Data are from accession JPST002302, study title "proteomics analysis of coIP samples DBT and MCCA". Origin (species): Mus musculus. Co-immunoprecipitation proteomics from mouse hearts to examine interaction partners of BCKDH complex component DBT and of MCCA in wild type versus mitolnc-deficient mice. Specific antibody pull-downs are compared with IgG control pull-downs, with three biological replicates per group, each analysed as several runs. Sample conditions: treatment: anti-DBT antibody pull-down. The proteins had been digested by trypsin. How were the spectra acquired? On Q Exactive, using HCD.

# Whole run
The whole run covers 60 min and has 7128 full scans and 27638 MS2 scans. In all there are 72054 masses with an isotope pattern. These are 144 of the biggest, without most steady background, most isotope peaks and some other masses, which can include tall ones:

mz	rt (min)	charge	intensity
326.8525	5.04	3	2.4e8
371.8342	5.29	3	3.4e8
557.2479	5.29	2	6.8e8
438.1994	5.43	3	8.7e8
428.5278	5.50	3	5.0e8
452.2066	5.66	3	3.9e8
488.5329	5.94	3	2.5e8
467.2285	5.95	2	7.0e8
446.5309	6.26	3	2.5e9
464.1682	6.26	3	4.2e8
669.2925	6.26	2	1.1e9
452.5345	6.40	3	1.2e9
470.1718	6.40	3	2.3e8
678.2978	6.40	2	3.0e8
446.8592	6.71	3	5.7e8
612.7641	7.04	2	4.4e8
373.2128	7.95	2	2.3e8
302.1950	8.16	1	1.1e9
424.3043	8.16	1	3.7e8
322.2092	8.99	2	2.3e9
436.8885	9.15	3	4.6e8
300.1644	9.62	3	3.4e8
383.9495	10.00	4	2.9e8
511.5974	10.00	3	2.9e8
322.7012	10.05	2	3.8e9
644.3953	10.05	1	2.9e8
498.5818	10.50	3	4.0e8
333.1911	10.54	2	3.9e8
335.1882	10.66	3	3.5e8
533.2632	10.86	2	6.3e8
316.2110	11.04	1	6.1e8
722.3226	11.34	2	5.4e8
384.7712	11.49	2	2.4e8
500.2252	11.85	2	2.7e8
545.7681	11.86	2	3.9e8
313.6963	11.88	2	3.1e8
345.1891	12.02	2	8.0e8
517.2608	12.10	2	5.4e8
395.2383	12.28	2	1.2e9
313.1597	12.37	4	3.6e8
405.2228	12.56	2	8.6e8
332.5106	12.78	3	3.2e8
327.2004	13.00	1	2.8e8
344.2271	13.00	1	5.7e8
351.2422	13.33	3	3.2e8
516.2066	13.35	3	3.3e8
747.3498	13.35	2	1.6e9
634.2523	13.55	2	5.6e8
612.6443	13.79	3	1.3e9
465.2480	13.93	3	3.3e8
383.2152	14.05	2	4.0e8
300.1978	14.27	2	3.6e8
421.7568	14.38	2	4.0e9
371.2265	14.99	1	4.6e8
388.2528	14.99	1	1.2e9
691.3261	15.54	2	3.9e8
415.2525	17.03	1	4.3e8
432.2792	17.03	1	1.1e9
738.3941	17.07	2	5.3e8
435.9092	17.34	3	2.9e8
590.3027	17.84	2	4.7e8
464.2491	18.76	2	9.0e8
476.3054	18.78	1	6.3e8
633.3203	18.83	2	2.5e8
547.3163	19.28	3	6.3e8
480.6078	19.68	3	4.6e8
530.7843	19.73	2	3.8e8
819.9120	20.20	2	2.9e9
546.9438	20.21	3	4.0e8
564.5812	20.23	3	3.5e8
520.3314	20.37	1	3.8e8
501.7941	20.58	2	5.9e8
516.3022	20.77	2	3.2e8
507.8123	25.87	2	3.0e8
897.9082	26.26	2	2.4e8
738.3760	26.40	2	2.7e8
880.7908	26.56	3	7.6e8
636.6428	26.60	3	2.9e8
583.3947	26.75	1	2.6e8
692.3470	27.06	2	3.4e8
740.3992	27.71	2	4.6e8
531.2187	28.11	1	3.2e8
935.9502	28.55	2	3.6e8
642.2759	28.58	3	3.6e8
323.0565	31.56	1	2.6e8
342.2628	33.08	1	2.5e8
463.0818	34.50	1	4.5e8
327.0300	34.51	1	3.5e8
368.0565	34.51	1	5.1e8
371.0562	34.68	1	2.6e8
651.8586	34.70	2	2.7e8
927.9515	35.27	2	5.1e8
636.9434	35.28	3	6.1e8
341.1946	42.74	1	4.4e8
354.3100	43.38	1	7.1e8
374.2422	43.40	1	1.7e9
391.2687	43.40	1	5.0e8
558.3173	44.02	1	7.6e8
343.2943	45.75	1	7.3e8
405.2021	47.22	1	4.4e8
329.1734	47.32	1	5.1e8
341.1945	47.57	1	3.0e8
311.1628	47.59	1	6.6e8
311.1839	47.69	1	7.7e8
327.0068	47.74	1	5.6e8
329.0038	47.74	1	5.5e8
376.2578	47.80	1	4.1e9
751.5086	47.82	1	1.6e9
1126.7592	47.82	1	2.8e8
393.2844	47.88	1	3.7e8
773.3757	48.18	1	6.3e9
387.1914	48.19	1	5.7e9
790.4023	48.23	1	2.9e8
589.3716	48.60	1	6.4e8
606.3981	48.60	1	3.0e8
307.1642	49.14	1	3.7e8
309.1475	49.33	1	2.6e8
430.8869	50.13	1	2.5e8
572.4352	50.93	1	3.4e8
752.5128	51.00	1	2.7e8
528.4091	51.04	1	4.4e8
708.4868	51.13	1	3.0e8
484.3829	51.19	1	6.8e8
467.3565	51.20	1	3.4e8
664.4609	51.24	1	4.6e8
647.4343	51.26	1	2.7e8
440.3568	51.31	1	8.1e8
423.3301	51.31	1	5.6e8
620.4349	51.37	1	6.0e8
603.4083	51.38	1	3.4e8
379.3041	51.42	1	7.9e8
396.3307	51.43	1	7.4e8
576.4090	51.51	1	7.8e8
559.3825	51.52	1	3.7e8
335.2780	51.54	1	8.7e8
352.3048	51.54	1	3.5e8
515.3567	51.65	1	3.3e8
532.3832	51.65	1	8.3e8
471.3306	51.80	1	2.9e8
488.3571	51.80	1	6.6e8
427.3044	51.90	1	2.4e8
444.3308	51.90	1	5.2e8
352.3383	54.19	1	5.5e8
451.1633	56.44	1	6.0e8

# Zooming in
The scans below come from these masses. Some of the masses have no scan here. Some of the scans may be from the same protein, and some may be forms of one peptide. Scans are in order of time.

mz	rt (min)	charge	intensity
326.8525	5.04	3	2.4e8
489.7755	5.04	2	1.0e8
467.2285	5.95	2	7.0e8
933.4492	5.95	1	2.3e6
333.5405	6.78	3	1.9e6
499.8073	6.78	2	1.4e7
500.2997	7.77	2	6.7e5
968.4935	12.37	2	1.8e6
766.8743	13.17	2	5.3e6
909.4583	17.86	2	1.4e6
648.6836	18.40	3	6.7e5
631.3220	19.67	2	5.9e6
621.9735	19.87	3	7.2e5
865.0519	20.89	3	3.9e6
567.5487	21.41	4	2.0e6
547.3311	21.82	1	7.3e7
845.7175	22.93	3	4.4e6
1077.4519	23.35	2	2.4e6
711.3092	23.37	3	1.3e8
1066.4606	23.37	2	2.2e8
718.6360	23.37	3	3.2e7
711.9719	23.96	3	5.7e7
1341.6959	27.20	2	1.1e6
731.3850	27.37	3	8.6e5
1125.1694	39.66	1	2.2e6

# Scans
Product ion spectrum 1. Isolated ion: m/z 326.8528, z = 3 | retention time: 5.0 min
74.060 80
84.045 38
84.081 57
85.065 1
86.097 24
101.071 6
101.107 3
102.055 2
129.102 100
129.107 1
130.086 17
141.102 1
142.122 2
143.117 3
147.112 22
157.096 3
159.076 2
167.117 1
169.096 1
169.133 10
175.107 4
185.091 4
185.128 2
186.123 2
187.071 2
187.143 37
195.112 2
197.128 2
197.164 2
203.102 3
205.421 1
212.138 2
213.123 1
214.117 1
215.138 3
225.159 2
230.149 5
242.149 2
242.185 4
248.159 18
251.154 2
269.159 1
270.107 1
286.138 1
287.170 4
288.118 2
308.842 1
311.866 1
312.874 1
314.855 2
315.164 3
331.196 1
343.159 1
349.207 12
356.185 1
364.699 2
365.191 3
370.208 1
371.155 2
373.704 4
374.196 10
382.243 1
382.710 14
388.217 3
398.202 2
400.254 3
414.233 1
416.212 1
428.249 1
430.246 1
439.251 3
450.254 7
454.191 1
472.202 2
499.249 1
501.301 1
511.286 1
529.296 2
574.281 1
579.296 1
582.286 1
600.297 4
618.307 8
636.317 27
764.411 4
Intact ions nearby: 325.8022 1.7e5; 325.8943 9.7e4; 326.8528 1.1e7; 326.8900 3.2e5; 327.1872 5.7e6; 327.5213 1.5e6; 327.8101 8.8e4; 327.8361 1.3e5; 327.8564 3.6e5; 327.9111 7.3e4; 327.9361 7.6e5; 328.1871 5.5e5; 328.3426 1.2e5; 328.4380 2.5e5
Fragment ions: 147.112 (y1 +K) | 74.060 (y1^2+) | 248.159 (y2 +T) | 349.207 (y3 +T) | 175.107 (y3^2+) | 450.254 (y4 +T) | 579.296 (y5 +E) | 636.317 (y6 +G) | 764.411 (y7 +K) | 382.710 (y7^2+) | 439.251 (y8^2+ +L) | 215.138 (b2 +TL) | 400.254 (b4 +KG) | 529.296 (b5 +E) | 129.102 (y1-18) | 130.086 (y1-17) | 230.149 (y2-18) | 331.196 (y3-18) | 618.307 (y6-18) | 373.704 (y7-18^2+) | 374.196 (y7-17^2+) | 430.246 (y8-18^2+) | 197.128 (b2-18) | 382.243 (b4-18) | 511.286 (b5-18) | 187.143 (a2) | 501.301 (a5) | 159.076 (internal GE-28) | 185.091 (internal TT-18) | 186.123 (internal KG) | 187.071 (internal GE) | 203.102 (internal TT) | 242.185 (internal LK) | 270.107 (internal GET-18) | 288.118 (internal GET) | 315.164 (internal KGE) | 416.212 (internal KGET) | 428.249 (internal LKGE) | 84.045 (imm(E-18)) | 84.081 (imm(K-17)) | 86.097 (imm(L/I)) | 101.107 (imm(K)) | 102.055 (imm(E))
Peptide: TLKGETTTK
ID confidence: very high
Source protein: Immunoglobulin G-binding protein G (spg, P06654, Streptococcus sp.), a common contaminant

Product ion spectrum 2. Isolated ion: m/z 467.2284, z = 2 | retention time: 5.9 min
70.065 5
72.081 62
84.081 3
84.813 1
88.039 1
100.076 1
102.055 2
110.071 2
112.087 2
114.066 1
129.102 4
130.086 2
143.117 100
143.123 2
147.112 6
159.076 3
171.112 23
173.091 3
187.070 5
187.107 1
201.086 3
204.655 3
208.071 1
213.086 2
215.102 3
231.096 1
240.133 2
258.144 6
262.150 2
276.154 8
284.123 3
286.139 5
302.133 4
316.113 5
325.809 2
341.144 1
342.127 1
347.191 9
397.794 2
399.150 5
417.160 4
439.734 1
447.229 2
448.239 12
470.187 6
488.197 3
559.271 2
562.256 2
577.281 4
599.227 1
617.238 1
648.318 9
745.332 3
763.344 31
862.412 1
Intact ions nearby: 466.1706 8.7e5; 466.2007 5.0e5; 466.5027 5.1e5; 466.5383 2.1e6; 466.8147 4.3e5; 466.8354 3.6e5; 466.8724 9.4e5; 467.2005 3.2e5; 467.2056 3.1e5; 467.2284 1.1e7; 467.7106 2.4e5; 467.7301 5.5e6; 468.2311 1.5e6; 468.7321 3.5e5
Fragment ions: 147.112 (y1 +K) | 276.154 (y2 +E) | 347.191 (y3 +A) | 448.239 (y4 +T) | 577.281 (y5 +E) | 648.318 (y6 +A) | 763.344 (y7 +D) | 862.412 (y8 +V) | 171.112 (b2 +AV) | 286.139 (b3 +D) | 129.102 (y1-18) | 130.086 (y1-17) | 559.271 (y5-18) | 745.332 (y7-18) | 143.117 (a2) | 258.144 (a3) | 159.076 (internal DA-28) | 173.091 (internal TA) | 187.070 (internal DA) | 187.107 (internal VD-28) | 201.086 (internal AE) | 213.086 (internal ET-18) | 215.102 (internal VD) | 231.096 (internal ET) | 284.123 (internal AET-18) | 302.133 (internal AET) | 316.113 (internal DAE) | 417.160 (internal DAET) | 72.081 (imm(V)) | 84.081 (imm(K-17)) | 88.039 (imm(D)) | 102.055 (imm(E))
Peptide: AVDAETAEK
ID confidence: very high
Source protein: Immunoglobulin G-binding protein G (spg, P06654, Streptococcus sp.), a common contaminant

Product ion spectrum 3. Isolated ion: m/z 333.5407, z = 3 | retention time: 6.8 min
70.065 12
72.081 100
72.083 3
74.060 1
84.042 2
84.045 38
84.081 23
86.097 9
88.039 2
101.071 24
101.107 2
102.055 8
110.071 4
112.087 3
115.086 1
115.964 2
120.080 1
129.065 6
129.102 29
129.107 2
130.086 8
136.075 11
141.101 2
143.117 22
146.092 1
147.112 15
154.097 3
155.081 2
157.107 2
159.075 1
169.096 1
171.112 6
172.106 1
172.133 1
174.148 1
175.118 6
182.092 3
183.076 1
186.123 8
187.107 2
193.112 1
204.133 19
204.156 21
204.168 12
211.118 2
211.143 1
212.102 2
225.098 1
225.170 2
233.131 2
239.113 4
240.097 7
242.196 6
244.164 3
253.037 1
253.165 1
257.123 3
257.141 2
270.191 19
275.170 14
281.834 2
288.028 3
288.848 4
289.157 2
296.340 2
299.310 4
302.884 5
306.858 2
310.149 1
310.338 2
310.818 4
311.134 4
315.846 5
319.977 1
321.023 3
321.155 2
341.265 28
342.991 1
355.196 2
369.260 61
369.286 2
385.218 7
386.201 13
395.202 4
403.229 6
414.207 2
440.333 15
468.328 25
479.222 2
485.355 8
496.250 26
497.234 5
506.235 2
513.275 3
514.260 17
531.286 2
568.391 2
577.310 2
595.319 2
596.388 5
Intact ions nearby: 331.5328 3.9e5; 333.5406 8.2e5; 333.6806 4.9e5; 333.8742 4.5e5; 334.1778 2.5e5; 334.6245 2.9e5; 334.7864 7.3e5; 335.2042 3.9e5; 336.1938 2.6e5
Fragment ions: 147.112 (y1 +K) | 74.060 (y1^2+) | 204.133 (y2 +G) | 275.170 (y3 +A) | 403.229 (y4 +Q) | 531.286 (y5 +Q) | 270.191 (b2 +RL) | 369.260 (b3 +V) | 468.328 (b4 +V) | 596.388 (b5 +Q) | 129.102 (y1-18) | 130.086 (y1-17) | 186.123 (y2-18) | 187.107 (y2-17) | 385.218 (y4-18) | 386.201 (y4-17) | 514.260 (y5-17) | 253.165 (b2-17) | 242.196 (a2) | 341.265 (a3) | 440.333 (a4) | 568.391 (a5) | 129.065 (internal AG) | 257.123 (internal QQ) | 72.081 (imm(V)) | 84.045 (imm(Q-17)) | 84.081 (imm(K-17)) | 86.097 (imm(L/I)) | 101.071 (imm(Q)) | 101.107 (imm(K)) | 112.087 (imm(R-17))
Peptide: RLVVQQAGK
ID confidence: very high
Source protein: Obscurin (Obscn, A2AAJ9)

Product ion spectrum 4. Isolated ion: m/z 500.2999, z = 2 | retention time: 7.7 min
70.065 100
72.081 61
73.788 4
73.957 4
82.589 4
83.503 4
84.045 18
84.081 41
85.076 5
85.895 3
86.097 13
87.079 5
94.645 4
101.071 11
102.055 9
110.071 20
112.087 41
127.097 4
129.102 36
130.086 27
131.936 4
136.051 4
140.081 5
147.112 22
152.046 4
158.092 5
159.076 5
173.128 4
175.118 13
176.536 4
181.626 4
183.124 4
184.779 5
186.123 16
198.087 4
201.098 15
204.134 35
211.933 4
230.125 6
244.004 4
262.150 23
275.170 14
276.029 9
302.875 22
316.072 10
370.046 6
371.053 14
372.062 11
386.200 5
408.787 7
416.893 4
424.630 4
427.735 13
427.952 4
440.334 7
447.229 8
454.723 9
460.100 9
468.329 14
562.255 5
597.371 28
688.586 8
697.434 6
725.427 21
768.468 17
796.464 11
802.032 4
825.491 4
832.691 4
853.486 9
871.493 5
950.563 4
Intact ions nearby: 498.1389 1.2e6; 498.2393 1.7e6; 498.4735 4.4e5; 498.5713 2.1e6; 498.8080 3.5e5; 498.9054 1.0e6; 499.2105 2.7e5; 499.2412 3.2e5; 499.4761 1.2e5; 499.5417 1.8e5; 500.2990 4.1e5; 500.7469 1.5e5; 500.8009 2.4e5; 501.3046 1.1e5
Compared with scan 3, this peptide measures about 0.98 Da heavier. The peaks in common include that scan's b4, y1, y2 and y3. Shifted by that mass: that scan's b5 to 597.371.
Fragment ions: 147.112 (y1 +K) | 204.134 (y2 +G) | 275.170 (y3 +A) | 468.329 (b4) | 597.371 (b5 +Q[Deamidated]) | 725.427 (b6 +Q) | 796.464 (b7 +A) | 853.486 (b8 +G) | 129.102 (y1-18) | 130.086 (y1-17) | 186.123 (y2-18) | 386.200 (y4-17) | 440.334 (a4) | 697.434 (a6) | 768.468 (a7) | 825.491 (a8) | 72.081 (imm(V)) | 84.045 (imm(Q-17)) | 84.081 (imm(K-17)) | 86.097 (imm(L/I)) | 101.071 (imm(Q)) | 112.087 (imm(R-17))
Peptide: RLVVQ[Deamidated]QAGK
ID confidence: very high
Source protein: Obscurin (Obscn, A2AAJ9)

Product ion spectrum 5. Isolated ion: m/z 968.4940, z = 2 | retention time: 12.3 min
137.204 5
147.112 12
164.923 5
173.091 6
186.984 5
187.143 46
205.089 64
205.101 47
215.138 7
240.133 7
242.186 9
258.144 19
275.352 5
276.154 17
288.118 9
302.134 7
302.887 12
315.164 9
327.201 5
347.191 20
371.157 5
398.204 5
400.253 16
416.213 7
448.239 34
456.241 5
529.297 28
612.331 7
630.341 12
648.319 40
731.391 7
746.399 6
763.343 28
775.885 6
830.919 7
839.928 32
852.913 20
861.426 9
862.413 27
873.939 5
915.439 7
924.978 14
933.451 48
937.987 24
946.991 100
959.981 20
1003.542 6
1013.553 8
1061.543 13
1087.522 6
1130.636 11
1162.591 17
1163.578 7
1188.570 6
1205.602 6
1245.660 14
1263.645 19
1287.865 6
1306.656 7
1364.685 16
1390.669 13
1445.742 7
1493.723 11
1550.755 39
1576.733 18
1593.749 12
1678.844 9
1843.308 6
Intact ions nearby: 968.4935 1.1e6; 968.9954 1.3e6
Compared with scan 2, the neutral mass is about 1002.53 Da heavier. Shared peaks include scan 2's y1, y2, y3, y4, y6, y7 and y8.
Fragment ions: 147.112 (y1 +K) | 276.154 (y2 +E) | 347.191 (y3 +A) | 448.239 (y4 +T) | 648.319 (y6 +AE) | 763.343 (y7 +D) | 862.413 (y8 +V) | 933.451 (y9 +A) | 1061.543 (y10 +K) | 1162.591 (y11 +T) | 1263.645 (y12 +T) | 1364.685 (y13 +T) | 1493.723 (y14 +E) | 1550.755 (y15 +G) | 775.885 (y15^2+) | 1678.844 (y16 +K) | 839.928 (y16^2+) | 258.144 (b2 +[Carbamyl]-TL) | 1003.542 (b9) | 830.919 (b16^2+) | 915.439 (y9-18) | 240.133 (b2-18) | 959.981 (prec-17^2+) | 173.091 (internal TA) | 242.186 (internal LK) | 288.118 (internal GET) | 302.134 (internal AET) | 315.164 (internal KGE) | 400.253 (internal TKAV) | 416.213 (internal KGET)
Peptide: [Carbamyl]-TLKGETTTKAVDAETAEK
ID confidence: moderate
Source protein: Immunoglobulin G-binding protein G (spg, P06654, Streptococcus sp.), a common contaminant, if the peptide is right

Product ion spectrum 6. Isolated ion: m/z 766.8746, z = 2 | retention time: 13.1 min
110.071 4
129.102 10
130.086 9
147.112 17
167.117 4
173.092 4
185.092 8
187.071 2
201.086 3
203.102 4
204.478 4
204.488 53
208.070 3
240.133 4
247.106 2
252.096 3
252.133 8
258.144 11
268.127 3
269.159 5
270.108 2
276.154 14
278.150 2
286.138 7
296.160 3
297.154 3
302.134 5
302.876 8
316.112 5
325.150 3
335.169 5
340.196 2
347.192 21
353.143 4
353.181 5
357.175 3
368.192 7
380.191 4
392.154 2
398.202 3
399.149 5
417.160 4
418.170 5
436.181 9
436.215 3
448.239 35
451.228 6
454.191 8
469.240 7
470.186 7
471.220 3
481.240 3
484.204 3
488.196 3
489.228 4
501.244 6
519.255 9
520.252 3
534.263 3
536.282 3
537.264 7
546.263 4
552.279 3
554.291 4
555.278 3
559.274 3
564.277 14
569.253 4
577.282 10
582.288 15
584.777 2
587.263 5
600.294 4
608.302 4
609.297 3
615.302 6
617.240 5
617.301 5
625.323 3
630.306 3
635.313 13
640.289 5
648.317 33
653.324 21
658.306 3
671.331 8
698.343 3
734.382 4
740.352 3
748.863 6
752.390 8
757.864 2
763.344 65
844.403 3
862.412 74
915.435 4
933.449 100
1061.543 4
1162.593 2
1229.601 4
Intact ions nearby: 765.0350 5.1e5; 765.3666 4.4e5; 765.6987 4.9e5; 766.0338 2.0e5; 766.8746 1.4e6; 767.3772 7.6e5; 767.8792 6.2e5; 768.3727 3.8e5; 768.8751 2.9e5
Compared with scan 2, this peptide measures about 599.29 Da heavier. Shared peaks include that scan's y1, y2, y3, y4, y5, y6, y7 and y8.
Fragment ions: 147.112 (y1 +K) | 276.154 (y2 +E) | 347.192 (y3 +A) | 448.239 (y4 +T) | 577.282 (y5 +E) | 648.317 (y6 +A) | 763.344 (y7 +D) | 862.412 (y8 +V) | 933.449 (y9 +A) | 1061.543 (y10 +K) | 1162.593 (y11 +T) | 187.071 (b2 +GE) | 270.108 (b3 +T[Dehydrated]) | 600.294 (b6 +TTK) | 671.331 (b7 +A) | 129.102 (y1-18) | 130.086 (y1-17) | 258.144 (y2-18) | 559.274 (y5-18) | 630.306 (y6-18) | 844.403 (y8-18) | 915.435 (y9-18) | 252.096 (b3-18) | 353.143 (b4-18) | 454.191 (b5-18) | 582.288 (b6-18) | 653.324 (b7-18) | 752.390 (b8-18) | 584.777 (b12-18^2+) | 757.864 (prec-18^2+) | 173.092 (internal TA) | 185.092 (internal T[Dehydrated]T) | 201.086 (internal AE) | 203.102 (internal TT) | 268.127 (internal T[Dehydrated]TT-18) | 286.138 (internal T[Dehydrated]TT) | 302.134 (internal AET) | 316.112 (internal DAE) | 357.175 (internal AVDA) | 417.160 (internal DAET)
Peptide: GET[Dehydrated]TTKAVDAETAEK
ID confidence: moderate
Lower-ranked matches: GETT[Dehydrated]TKAVDAETAEK - very low; GE[Dehydrated]TTTKAVDAETAEK - very low
Same sequence; the site is what is uncertain.
Source protein: Immunoglobulin G-binding protein G (spg, P06654, Streptococcus sp.), a common contaminant

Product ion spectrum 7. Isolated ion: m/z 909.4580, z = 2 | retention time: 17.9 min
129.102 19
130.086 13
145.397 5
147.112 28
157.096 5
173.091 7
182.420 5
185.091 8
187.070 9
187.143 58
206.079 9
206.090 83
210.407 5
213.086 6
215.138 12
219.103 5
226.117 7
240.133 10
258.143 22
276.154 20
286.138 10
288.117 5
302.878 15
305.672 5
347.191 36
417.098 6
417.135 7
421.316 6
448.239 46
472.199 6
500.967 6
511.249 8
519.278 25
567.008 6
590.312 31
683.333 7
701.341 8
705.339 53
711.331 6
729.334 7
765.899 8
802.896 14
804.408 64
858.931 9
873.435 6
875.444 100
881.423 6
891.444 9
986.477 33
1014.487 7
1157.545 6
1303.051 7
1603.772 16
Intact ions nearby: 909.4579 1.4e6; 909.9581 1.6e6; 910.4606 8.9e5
Fragment ions: 147.112 (y1 +K) | 276.154 (y2 +E) | 347.191 (y3 +A) | 448.239 (y4 +T) | 519.278 (y5 +A) | 590.312 (y6 +A) | 705.339 (y7 +D) | 804.408 (y8 +V) | 875.444 (y9 +A) | 986.477 (y10 +E[Dehydrated]) | 1603.772 (y16) | 858.931 (y17^2+ +L) | 215.138 (b2 +TL) | 129.102 (y1-18) | 130.086 (y1-17) | 258.143 (y2-18) | 729.334 (y15-18^2+) | 187.143 (a2) | 173.091 (internal AT) | 185.091 (internal TE[Dehydrated]-28) | 187.070 (internal GE) | 213.086 (internal TE[Dehydrated]) | 286.138 (internal AVD) | 288.117 (internal GET)
Peptide: TLKGETTTE[Dehydrated]AVDAATAEK
ID confidence: low
Lower-ranked matches: TLKGETTT[Dehydrated]EAVDAATAEK - very low; TLKGET[Dehydrated]TTEAVDAATAEK - very low; TLKGETT[Dehydrated]TEAVDAATAEK - very low
Same sequence; the site is what is uncertain.
Source protein: Immunoglobulin G-binding protein G (spg, P06654, Streptococcus sp.), a common contaminant

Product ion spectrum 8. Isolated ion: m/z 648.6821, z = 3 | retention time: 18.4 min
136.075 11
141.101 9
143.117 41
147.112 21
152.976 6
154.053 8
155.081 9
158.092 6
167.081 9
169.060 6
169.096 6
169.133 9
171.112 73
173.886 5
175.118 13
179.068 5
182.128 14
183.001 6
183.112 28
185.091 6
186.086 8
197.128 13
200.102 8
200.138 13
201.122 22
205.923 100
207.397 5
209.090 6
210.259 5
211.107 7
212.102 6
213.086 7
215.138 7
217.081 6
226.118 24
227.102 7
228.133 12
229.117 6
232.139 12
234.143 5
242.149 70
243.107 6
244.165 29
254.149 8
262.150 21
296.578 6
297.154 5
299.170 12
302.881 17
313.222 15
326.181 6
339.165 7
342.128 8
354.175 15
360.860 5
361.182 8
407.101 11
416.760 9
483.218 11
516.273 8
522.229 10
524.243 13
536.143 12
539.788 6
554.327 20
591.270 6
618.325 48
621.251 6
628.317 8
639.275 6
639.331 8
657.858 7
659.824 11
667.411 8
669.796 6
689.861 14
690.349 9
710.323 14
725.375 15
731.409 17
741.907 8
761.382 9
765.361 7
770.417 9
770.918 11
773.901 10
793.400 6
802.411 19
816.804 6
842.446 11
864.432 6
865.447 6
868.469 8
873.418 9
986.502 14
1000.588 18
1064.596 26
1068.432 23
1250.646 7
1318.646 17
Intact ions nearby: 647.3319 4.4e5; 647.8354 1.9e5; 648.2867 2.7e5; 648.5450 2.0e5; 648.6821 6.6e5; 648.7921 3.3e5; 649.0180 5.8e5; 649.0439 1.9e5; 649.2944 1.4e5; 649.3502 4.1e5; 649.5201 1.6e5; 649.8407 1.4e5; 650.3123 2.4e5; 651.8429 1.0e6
Fragment ions: 147.112 (y1 +K) | 618.325 (y5) | 731.409 (y6 +L) | 868.469 (y7 +H) | 1064.596 (y9 +PV) | 1250.646 (y11 +GE) | 689.861 (y13^2+ +GA) | 725.375 (y14^2+ +A) | 773.901 (y15^2+ +P) | 802.411 (y16^2+ +G) | 171.112 (b2 +VA) | 242.149 (b3 +A) | 554.327 (y5-64) | 667.411 (y6-64) | 1000.588 (y9-64) | 657.858 (y13-64^2+) | 741.907 (y15-64^2+) | 770.417 (y16-64^2+) | 793.400 (y16-18^2+) | 143.117 (a2) | 186.086 (internal GAG) | 200.102 (internal AGA) | 226.118 (internal GPA) | 228.133 (internal AVG) | 254.149 (internal VGP) | 297.154 (internal PAGA) | 299.170 (internal AAVG) | 354.175 (internal PAGAG) | 483.218 (internal PAGAGE) | 770.918 (y16-64^2+ isotope)
Peptide: VAAVGPAGAGEPVHLPQM[Oxidation]VK
ID confidence: very high
Source protein: Obscurin (Obscn, A2AAJ9)

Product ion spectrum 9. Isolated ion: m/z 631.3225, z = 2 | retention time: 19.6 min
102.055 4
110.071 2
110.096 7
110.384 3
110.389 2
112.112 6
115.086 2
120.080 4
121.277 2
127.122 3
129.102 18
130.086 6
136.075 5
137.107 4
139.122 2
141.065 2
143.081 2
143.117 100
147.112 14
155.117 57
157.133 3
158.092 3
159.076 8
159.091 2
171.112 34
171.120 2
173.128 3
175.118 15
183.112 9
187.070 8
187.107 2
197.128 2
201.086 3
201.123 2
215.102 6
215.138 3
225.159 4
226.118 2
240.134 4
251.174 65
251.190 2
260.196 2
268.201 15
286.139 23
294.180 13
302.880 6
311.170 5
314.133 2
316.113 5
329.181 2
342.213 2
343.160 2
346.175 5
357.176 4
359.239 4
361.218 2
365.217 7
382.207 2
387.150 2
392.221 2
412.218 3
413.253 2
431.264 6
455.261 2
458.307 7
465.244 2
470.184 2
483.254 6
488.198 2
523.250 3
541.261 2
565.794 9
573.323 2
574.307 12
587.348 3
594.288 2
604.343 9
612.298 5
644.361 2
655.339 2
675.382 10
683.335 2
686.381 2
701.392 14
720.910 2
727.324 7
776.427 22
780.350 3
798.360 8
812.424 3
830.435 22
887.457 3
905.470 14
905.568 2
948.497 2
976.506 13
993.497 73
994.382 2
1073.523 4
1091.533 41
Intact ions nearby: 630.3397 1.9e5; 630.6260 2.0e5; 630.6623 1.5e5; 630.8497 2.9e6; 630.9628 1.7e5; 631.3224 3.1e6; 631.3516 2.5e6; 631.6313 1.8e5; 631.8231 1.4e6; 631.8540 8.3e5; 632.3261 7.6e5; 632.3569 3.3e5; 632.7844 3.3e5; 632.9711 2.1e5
Fragment ions: 147.112 (y1 +K) | 294.180 (y2 +F) | 365.217 (y3 +A) | 604.343 (y5 +E[Dehydrated]K) | 675.382 (y6 +A) | 776.427 (y7 +T) | 905.470 (y8 +E) | 976.506 (y9 +A) | 1091.533 (y10 +D) | 171.112 (b2 +AV) | 286.139 (b3 +D) | 357.176 (b4 +A) | 129.102 (y1-18) | 130.086 (y1-17) | 887.457 (y8-18) | 1073.523 (y10-18) | 143.117 (a2) | 329.181 (a4) | 311.170 (internal AE[Dehydrated]K) | 316.113 (internal DAE) | 382.207 (internal AE[Dehydrated]KA) | 412.218 (internal TAE[Dehydrated]K) | 102.055 (imm(E)) | 120.080 (imm(F))
Peptide: AVDAETAE[Dehydrated]KAFK
ID confidence: low
Source protein: Immunoglobulin G-binding protein G (spg, P06654, Streptococcus sp.), a common contaminant, if the peptide is right

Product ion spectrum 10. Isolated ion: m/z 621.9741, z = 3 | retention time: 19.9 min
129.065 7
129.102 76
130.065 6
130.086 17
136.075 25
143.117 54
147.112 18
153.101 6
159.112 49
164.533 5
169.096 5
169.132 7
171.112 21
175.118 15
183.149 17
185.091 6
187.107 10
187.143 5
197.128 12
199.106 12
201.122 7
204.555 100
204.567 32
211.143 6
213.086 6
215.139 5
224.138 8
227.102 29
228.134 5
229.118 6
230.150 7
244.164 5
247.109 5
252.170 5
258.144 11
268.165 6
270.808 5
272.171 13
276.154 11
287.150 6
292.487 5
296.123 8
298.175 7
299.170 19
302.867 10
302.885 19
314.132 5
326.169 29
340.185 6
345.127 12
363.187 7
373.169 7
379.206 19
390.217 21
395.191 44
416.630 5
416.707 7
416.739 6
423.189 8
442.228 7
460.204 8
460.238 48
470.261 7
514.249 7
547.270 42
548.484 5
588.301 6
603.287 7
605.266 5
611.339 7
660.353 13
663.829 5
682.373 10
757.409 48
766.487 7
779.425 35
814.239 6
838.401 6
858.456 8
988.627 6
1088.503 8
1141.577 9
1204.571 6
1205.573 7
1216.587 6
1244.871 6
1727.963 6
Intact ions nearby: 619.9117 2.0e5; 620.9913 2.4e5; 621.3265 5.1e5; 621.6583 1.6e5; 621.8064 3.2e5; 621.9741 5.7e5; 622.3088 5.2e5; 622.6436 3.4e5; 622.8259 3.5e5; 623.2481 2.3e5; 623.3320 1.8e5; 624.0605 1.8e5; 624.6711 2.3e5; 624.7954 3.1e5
Fragment ions: 147.112 (y1 +K) | 276.154 (y2 +E) | 363.187 (y3 +S) | 460.238 (y4 +P) | 547.270 (y5 +S) | 660.353 (y6 +L) | 757.409 (y7 +P) | 379.206 (y7^2+) | 858.456 (y8 +T) | 1088.503 (y10 +DD) | 171.112 (b2 +AV) | 299.170 (b3 +Q) | 129.102 (y1-18) | 130.086 (y1-17) | 258.144 (y2-18) | 442.228 (y4-18) | 838.401 (y14-18^2+) | 153.101 (b2-18) | 143.117 (a2) | 296.123 (internal DTP-18) | 298.175 (internal PLS) | 314.132 (internal DTP) | 460.204 (internal KDDT) | 136.075 (imm(Y))
Peptide: AVQWYKDDTPLSPSEK
ID confidence: very high
Source protein: Obscurin (Obscn, A2AAJ9)

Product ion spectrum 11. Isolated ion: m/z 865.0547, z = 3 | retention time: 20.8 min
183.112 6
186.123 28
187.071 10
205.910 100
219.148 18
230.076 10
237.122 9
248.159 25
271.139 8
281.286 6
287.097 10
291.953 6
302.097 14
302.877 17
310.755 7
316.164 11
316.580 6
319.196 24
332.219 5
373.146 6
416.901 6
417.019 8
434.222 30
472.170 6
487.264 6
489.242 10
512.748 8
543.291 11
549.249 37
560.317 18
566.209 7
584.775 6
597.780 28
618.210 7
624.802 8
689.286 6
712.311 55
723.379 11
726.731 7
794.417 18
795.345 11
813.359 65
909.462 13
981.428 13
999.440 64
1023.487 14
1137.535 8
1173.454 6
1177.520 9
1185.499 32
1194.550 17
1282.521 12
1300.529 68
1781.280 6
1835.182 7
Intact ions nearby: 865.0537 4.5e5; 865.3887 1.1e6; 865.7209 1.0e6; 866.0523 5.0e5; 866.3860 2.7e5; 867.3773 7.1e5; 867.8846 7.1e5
Fragment ions: 248.159 (y2 +TK) | 319.196 (y3 +A) | 434.222 (y4 +D) | 549.249 (y5 +D) | 712.311 (y6 +Y) | 813.359 (y7 +T) | 999.440 (y8 +W) | 1185.499 (y10 +GE) | 1300.529 (y11 +D) | 560.317 (b4) | 723.379 (b5 +Y) | 794.417 (b6 +A) | 1023.487 (b8 +ND) | 1137.535 (b9 +N) | 1194.550 (b10 +G) | 597.780 (b10^2+) | 795.345 (y7-18) | 981.428 (y8-18) | 1282.521 (y11-18) | 543.291 (b4-17) | 1177.520 (b10-17) | 187.071 (internal GE) | 230.076 (internal ND) | 271.139 (internal NGV) | 287.097 (internal DNG) | 302.097 (internal DGE)
Peptide: [Carbamidomethyl]-VFKQYANDNGVDGEWTYDDATK
ID confidence: low
Lower-ranked matches: VFK[Carbamidomethyl]QYANDNGVDGEWTYDDATK - very low
Same sequence; the site is what is uncertain.
Source protein: Immunoglobulin G-binding protein G (spg, P06654, Streptococcus sp.), a common contaminant, if the peptide is right

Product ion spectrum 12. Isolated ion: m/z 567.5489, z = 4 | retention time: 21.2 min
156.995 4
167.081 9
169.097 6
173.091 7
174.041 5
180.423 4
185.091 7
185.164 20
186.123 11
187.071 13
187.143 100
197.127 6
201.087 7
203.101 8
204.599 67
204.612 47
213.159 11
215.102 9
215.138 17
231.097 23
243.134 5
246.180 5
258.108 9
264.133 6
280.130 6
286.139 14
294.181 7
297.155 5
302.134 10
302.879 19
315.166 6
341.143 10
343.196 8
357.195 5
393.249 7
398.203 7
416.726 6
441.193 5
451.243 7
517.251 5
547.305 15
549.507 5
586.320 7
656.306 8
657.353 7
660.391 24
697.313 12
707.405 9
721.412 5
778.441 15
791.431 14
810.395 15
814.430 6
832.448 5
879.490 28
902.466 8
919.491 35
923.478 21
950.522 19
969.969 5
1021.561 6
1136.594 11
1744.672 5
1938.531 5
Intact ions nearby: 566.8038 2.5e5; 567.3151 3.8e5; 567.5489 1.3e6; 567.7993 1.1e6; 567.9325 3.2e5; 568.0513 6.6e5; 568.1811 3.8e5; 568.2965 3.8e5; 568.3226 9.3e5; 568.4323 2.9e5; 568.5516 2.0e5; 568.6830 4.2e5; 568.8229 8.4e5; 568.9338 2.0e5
Fragment ions: 294.181 (y2 +FK) | 393.249 (y3 +V) | 197.127 (y3^2+) | 707.405 (y5 +EK[Carbamidomethyl]) | 778.441 (y6 +A) | 879.490 (y7 +T) | 950.522 (y8 +A) | 1021.561 (y9 +A) | 1136.594 (y10 +D) | 215.138 (b2 +TL) | 832.448 (b8) | 416.726 (b8^2+) | 357.195 (b7-18^2+) | 814.430 (b8-18) | 187.143 (a2) | 258.108 (internal DAA) | 286.139 (internal AVD) | 297.155 (internal KGE-18) | 302.134 (internal TEA) | 315.166 (internal KGE)
Peptide: TLKGETTTEAVDAATAEK[Carbamidomethyl]VFK
ID confidence: moderate
Source protein: Immunoglobulin G-binding protein G (spg, P06654, Streptococcus sp.), a common contaminant, if the peptide is right

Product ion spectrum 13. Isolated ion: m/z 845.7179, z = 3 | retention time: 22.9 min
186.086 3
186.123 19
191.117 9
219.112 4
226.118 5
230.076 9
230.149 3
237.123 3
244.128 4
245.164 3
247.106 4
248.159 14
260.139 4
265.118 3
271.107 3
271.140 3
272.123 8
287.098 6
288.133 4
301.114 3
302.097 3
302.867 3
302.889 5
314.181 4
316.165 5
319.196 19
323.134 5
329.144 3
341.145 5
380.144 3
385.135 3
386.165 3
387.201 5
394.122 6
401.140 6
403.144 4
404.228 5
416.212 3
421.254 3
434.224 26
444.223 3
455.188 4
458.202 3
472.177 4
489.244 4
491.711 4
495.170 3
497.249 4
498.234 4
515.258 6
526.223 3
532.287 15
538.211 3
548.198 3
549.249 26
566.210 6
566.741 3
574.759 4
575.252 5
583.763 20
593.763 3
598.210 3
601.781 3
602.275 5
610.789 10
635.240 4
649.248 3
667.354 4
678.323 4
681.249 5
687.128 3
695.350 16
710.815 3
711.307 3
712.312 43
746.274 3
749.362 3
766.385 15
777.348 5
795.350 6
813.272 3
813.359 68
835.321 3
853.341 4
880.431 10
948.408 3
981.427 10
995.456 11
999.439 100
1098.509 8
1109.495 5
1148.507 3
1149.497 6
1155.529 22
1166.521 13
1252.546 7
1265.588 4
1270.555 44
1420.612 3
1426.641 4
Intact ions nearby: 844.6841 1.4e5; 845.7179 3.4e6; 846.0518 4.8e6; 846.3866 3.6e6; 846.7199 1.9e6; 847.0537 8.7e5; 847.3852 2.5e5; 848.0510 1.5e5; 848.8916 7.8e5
Fragment ions: 248.159 (y2 +TK) | 319.196 (y3 +A) | 434.224 (y4 +D) | 549.249 (y5 +D) | 712.312 (y6 +Y) | 813.359 (y7 +T) | 999.439 (y8 +W) | 1098.509 (y9 +V) | 1155.529 (y10 +G) | 1270.555 (y11 +D) | 1426.641 (y13 +GV) | 711.307 (y19^3+) | 219.112 (b2 +AF) | 404.228 (b3 +K[Carbamidomethyl]) | 532.287 (b4 +Q) | 695.350 (b5 +Y) | 766.385 (b6 +A) | 880.431 (b7 +N) | 995.456 (b8 +D) | 498.234 (b8^2+) | 1109.495 (b9 +N) | 1166.521 (b10 +G) | 583.763 (b10^2+) | 1265.588 (b11 +V) | 230.149 (y2-18) | 416.212 (y4-18) | 795.350 (y7-18) | 981.427 (y8-18) | 491.711 (y8-17^2+) | 1252.546 (y11-18) | 387.201 (b3-17) | 515.258 (b4-17) | 678.323 (b5-17) | 749.362 (b6-17) | 1148.507 (b10-18) | 1149.497 (b10-17) | 574.759 (b10-18^2+) | 575.252 (b10-17^2+) | 1420.612 (b13-17) | 710.815 (b13-17^2+) | 191.117 (a2) | 667.354 (a5) | 186.086 (internal AN) | 230.076 (internal ND) | 237.123 (internal TY-28) | 247.106 (internal TY-18) | 260.139 (internal WT-28) | 265.118 (internal TY) | 271.140 (internal NGV) | 272.123 (internal GVD) | 287.098 (internal DNG) | 288.133 (internal WT) | 301.114 (internal AND) | 302.097 (internal DDA) | 314.181 (internal K[Carbamidomethyl]Q) | 329.144 (internal GVDG) | 380.144 (internal TYD) | 386.165 (internal DNGV) | 394.122 (internal YDD) | 401.140 (internal NDNG) | 403.144 (internal DDAT) | 444.223 (internal GVWT) | 458.202 (internal DGVW) | 495.170 (internal TYDD)
Peptide: AFK[Carbamidomethyl]QYANDNGVDGVWTYDDATK
ID confidence: moderate
Lower-ranked matches: [Carbamidomethyl]-AFKQYANDNGVDGVWTYDDATK - very low
Same sequence; the site is what is uncertain.
Source protein: Immunoglobulin G-binding protein G (spg, P06654, Streptococcus sp.), a common contaminant

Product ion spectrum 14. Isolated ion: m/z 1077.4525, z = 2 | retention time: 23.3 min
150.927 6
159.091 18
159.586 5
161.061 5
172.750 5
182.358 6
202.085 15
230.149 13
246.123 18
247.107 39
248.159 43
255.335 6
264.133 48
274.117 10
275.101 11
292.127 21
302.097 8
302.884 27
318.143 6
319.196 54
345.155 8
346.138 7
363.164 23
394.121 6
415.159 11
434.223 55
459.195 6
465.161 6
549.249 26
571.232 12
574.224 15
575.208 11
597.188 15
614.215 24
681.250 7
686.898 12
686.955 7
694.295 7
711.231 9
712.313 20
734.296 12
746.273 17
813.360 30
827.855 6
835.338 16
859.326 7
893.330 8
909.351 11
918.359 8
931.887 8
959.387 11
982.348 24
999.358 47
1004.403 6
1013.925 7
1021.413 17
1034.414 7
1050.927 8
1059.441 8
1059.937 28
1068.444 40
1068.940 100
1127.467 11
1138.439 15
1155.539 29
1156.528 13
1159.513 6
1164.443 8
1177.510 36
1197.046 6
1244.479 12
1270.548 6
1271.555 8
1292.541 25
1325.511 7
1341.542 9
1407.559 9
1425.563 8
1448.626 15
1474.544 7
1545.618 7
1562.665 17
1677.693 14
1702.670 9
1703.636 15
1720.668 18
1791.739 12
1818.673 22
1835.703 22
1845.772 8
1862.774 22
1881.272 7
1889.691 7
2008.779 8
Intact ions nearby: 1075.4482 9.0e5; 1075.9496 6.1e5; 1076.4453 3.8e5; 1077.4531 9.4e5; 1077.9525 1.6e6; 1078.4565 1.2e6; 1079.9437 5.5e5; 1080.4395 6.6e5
Fragment ions: 248.159 (y2 +TK) | 319.196 (y3 +A) | 434.223 (y4 +D) | 571.232 (y5 +D[Cation:Na]) | 734.296 (y6 +Y) | 835.338 (y7 +T) | 1021.413 (y8 +W) | 1177.510 (y10 +GV) | 1292.541 (y11 +D) | 1448.626 (y13 +GV) | 1562.665 (y14 +N) | 1677.693 (y15 +D) | 1791.739 (y16 +N) | 1862.774 (y17 +A) | 931.887 (y17^2+) | 292.127 (b2 +QY) | 363.164 (b3 +A) | 1034.414 (b10) | 1720.668 (b15) | 1835.703 (b16 +D) | 230.149 (y2-18) | 1004.403 (y8-17) | 274.117 (b2-18) | 275.101 (b2-17) | 345.155 (b3-18) | 346.138 (b3-17) | 459.195 (b4-18) | 574.224 (b5-18) | 575.208 (b5-17) | 746.273 (b7-17) | 959.387 (b9-18) | 1702.670 (b15-18) | 1818.673 (b16-17) | 264.133 (a2) | 1068.444 (prec-18^2+) | 1068.940 (prec-17^2+) | 159.091 (imm(W))
Peptide: QYANDNGVDGVWTYDDATK with a sodium ion in place of a proton (+21.982 Da); the site is not settled
ID confidence: high
Source protein: Immunoglobulin G-binding protein G (spg, P06654, Streptococcus sp.), a common contaminant

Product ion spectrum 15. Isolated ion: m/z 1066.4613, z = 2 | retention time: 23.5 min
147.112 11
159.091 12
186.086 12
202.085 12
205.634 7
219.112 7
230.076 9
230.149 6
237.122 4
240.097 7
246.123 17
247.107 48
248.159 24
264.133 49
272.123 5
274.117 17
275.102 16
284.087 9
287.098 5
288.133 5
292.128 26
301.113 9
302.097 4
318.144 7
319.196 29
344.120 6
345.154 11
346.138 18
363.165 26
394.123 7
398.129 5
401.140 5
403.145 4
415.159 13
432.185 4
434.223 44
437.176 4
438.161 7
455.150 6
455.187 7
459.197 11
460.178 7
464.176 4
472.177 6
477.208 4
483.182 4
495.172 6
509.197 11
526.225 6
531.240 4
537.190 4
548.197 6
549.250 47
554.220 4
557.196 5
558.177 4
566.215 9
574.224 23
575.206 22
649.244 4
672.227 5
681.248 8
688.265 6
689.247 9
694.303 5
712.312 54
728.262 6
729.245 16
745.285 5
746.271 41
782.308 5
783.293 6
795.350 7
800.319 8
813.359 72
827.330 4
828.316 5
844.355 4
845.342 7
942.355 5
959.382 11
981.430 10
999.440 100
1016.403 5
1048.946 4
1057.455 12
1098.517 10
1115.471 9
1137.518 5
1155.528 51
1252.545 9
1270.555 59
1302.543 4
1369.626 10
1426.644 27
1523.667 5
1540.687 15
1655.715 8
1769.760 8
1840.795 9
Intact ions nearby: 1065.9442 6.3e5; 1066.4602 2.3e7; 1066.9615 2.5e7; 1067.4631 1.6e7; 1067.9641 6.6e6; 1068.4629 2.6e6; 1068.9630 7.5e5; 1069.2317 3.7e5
Compared with scan 14, this peptide measures about 21.98 Da lighter. Recurring here: that scan's b2, b3, y2, y3 and y4. Shifted by that mass: scan 14's y5 to 549.250, y6 to 712.312, y7 to 813.359, y8 to 999.440, y10 to 1155.528.
Fragment ions: 147.112 (y1 +K) | 248.159 (y2 +T) | 319.196 (y3 +A) | 434.223 (y4 +D) | 549.250 (y5 +D) | 712.312 (y6 +Y) | 813.359 (y7 +T) | 999.440 (y8 +W) | 1155.528 (y10 +GV) | 1270.555 (y11 +D) | 1369.626 (y12 +V) | 1426.644 (y13 +G) | 1540.687 (y14 +N) | 1655.715 (y15 +D) | 1769.760 (y16 +N) | 1840.795 (y17 +A) | 292.128 (b2 +QY) | 363.165 (b3 +A) | 477.208 (b4 +N) | 230.149 (y2-18) | 531.240 (y5-18) | 694.303 (y6-18) | 795.350 (y7-18) | 981.430 (y8-18) | 1137.518 (y10-18) | 1252.545 (y11-18) | 1523.667 (y14-17) | 274.117 (b2-18) | 275.102 (b2-17) | 345.154 (b3-18) | 346.138 (b3-17) | 459.197 (b4-18) | 460.178 (b4-17) | 574.224 (b5-18) | 575.206 (b5-17) | 688.265 (b6-18) | 689.247 (b6-17) | 745.285 (b7-18) | 746.271 (b7-17) | 844.355 (b8-18) | 845.342 (b8-17) | 959.382 (b9-18) | 1016.403 (b10-18) | 1115.471 (b11-18) | 1302.543 (b12-17) | 264.133 (a2) | 1057.455 (prec-18^2+) | 186.086 (internal AN) | 230.076 (internal ND) | 272.123 (internal GVD) | 287.098 (internal DNG) | 288.133 (internal WT) | 301.113 (internal AND) | 302.097 (internal DDA) | 344.120 (internal NDN) | 394.123 (internal YDD) | 401.140 (internal NDNG) | 403.145 (internal DDAT) | 415.159 (internal ANDN) | 464.176 (internal YAND) | 495.172 (internal TYDD) | 159.091 (imm(W))
Peptide: QYANDNGVDGVWTYDDATK
ID confidence: very high
Source protein: Immunoglobulin G-binding protein G (spg, P06654, Streptococcus sp.), a common contaminant

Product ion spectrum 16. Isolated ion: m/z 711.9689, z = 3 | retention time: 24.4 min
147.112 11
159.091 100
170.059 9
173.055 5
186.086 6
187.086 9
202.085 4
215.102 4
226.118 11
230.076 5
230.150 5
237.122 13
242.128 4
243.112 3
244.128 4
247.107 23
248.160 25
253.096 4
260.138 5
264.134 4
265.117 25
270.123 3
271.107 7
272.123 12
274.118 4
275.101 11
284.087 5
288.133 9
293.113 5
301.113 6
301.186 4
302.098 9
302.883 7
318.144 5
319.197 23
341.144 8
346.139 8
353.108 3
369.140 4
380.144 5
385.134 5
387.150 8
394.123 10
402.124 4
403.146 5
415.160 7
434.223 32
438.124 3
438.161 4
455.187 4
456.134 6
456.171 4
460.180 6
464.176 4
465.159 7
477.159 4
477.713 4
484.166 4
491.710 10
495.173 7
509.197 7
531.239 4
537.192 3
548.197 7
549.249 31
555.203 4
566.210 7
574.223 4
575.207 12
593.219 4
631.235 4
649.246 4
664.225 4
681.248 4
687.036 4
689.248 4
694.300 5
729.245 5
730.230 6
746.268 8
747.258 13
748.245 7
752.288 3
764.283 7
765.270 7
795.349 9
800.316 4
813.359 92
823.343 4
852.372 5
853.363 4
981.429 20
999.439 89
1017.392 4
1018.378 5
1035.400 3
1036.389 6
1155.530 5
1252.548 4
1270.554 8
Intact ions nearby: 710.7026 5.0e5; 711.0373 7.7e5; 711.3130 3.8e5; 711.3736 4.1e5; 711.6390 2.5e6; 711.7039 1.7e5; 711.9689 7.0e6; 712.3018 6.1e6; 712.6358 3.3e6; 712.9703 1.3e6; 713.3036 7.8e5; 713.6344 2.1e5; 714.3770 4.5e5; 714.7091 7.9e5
Fragment ions: 147.112 (y1 +K) | 248.160 (y2 +T) | 319.197 (y3 +A) | 434.223 (y4 +D) | 549.249 (y5 +D) | 813.359 (y7 +TY) | 999.439 (y8 +W) | 1155.530 (y10 +GV) | 1270.554 (y11 +D) | 764.283 (b7) | 1035.400 (b10 +VDG) | 230.150 (y2-18) | 301.186 (y3-18) | 531.239 (y5-18) | 694.300 (y6-18) | 795.349 (y7-18) | 981.429 (y8-18) | 491.710 (y8-17^2+) | 1252.548 (y11-18) | 274.118 (b2-18) | 275.101 (b2-17) | 346.139 (b3-17) | 460.180 (b4-17) | 574.223 (b5-18) | 575.207 (b5-17) | 689.248 (b6-18) | 746.268 (b7-18) | 747.258 (b7-17) | 1017.392 (b10-18) | 1018.378 (b10-17) | 264.134 (a2) | 173.055 (internal N[Deamidated]G) | 186.086 (internal AN) | 215.102 (internal VD) | 230.076 (internal ND) | 237.122 (internal TY-28) | 247.107 (internal TY-18) | 260.138 (internal WT-28) | 265.117 (internal TY) | 270.123 (internal WT-18) | 272.123 (internal N[Deamidated]GV) | 288.133 (internal WT) | 301.113 (internal AND) | 302.098 (internal DDA) | 380.144 (internal TYD) | 387.150 (internal DN[Deamidated]GV) | 394.123 (internal YDD) | 402.124 (internal NDN[Deamidated]G) | 403.146 (internal DDAT) | 464.176 (internal YAND) | 465.159 (internal YDDA) | 495.173 (internal TYDD) | 159.091 (imm(W))
Peptide: QYANDN[Deamidated]GVDGVWTYDDATK selected as M+1
ID confidence: moderate
Lower-ranked matches: Q[Deamidated]YANDNGVDGVWTYDDATK selected as M+1 - very low
Source protein: Immunoglobulin G-binding protein G (spg, P06654, Streptococcus sp.), a common contaminant

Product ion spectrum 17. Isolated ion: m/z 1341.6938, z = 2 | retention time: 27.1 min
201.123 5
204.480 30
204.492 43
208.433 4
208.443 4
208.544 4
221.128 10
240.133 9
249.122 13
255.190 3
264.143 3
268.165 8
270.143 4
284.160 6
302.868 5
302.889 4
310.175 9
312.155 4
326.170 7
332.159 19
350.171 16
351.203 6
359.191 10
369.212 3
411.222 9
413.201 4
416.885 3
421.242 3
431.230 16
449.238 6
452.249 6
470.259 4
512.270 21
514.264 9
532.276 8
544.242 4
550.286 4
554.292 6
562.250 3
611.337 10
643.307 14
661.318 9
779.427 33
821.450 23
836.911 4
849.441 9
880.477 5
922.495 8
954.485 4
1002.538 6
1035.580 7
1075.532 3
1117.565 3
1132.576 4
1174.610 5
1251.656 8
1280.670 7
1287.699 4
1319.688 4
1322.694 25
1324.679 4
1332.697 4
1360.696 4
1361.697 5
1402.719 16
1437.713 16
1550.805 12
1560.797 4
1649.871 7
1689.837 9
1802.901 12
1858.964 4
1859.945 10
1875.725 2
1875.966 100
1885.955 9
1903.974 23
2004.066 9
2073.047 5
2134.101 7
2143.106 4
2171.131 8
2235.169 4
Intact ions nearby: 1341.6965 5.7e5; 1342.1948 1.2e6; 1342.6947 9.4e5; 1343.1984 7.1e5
Fragment ions: none
Peptide: no peptide assigned

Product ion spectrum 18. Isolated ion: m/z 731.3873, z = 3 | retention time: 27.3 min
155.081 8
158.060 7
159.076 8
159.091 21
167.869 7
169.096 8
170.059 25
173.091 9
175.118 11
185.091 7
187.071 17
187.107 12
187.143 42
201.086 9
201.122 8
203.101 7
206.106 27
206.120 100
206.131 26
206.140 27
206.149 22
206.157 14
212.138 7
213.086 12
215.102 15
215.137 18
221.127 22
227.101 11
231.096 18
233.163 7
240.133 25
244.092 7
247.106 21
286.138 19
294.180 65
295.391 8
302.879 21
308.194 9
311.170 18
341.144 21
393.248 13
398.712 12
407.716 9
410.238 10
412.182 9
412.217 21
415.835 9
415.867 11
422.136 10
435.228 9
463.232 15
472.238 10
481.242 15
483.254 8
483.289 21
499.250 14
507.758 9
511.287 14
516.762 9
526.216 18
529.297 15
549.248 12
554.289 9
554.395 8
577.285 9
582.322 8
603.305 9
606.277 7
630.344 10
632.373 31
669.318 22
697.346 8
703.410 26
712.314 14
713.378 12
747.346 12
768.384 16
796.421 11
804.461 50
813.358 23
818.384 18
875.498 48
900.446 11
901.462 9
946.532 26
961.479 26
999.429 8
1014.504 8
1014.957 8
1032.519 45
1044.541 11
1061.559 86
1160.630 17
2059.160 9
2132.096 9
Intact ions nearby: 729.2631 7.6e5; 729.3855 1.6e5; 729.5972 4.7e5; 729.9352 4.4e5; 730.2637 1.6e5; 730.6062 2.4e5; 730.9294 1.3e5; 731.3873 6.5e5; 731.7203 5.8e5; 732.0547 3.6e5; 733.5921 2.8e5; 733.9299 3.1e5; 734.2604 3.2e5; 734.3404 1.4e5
Fragment ions: none
Peptide: unidentified

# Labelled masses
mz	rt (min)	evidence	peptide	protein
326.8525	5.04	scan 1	TLKGETTTK	spg of Streptococcus sp., a contaminant
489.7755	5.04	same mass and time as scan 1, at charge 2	TLKGETTTK	spg of Streptococcus sp., a contaminant
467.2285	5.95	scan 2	AVDAETAEK	spg of Streptococcus sp., a contaminant
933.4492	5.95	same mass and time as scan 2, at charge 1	AVDAETAEK	spg of Streptococcus sp., a contaminant
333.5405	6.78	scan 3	RLVVQQAGK	Obscn
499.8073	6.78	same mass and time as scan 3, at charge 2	RLVVQQAGK	Obscn
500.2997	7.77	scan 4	RLVVQ[Deamidated]QAGK	Obscn
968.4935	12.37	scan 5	[Carbamyl]-TLKGETTTKAVDAETAEK (uncertain)	spg of Streptococcus sp., a contaminant, if the peptide is right
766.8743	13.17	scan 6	GET[Dehydrated]TTKAVDAETAEK (site uncertain)	spg of Streptococcus sp., a contaminant
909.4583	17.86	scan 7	TLKGETTTE[Dehydrated]AVDAATAEK (site uncertain)	spg of Streptococcus sp., a contaminant
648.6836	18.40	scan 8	VAAVGPAGAGEPVHLPQM[Oxidation]VK	Obscn
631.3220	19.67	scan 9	AVDAETAE[Dehydrated]KAFK (only a guess)	spg of Streptococcus sp., a contaminant, if the peptide is right
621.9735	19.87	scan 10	AVQWYKDDTPLSPSEK	Obscn
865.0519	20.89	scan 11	[Carbamidomethyl]-VFKQYANDNGVDGEWTYDDATK (only a guess)	spg of Streptococcus sp., a contaminant, if the peptide is right
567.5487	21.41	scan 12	TLKGETTTEAVDAATAEK[Carbamidomethyl]VFK (uncertain)	spg of Streptococcus sp., a contaminant, if the peptide is right
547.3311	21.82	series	probably an ethoxylated polymer, in a series with steps of C2H4O	-
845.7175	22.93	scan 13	AFK[Carbamidomethyl]QYANDNGVDGVWTYDDATK (site uncertain)	spg of Streptococcus sp., a contaminant
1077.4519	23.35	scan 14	QYANDNGVDGVWTYDDATK with a sodium ion in place of a proton (+21.982 Da); the site is not settled	spg of Streptococcus sp., a contaminant
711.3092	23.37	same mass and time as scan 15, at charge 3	QYANDNGVDGVWTYDDATK	spg of Streptococcus sp., a contaminant
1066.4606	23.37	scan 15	QYANDNGVDGVWTYDDATK	spg of Streptococcus sp., a contaminant
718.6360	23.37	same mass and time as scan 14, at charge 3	QYANDNGVDGVWTYDDATK plus a sodium ion in place of a proton (+21.982 Da), site not determined	spg of Streptococcus sp., a contaminant
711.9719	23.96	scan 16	QYANDN[Deamidated]GVDGVWTYDDATK selected as M+1 (uncertain)	spg of Streptococcus sp., a contaminant
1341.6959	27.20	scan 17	unlabelled	-
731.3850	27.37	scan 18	unlabelled	-
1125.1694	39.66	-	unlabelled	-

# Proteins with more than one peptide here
- Scans 1, 2, 6, 7, 13, 14, 15 and 16: 6 peptides of Immunoglobulin G-binding protein G (spg, P06654, Streptococcus sp.), a common contaminant. These scans cover residues 237-254 and 307-346 of its 448 residues. Scans 5, 9, 11 and 12 may belong here too.
- Scans 3, 4, 8 and 10: 3 peptides of Obscurin (Obscn, A2AAJ9). These scans cover residues 919-927, 2930-2945 and 5542-5561 of its 8886 residues.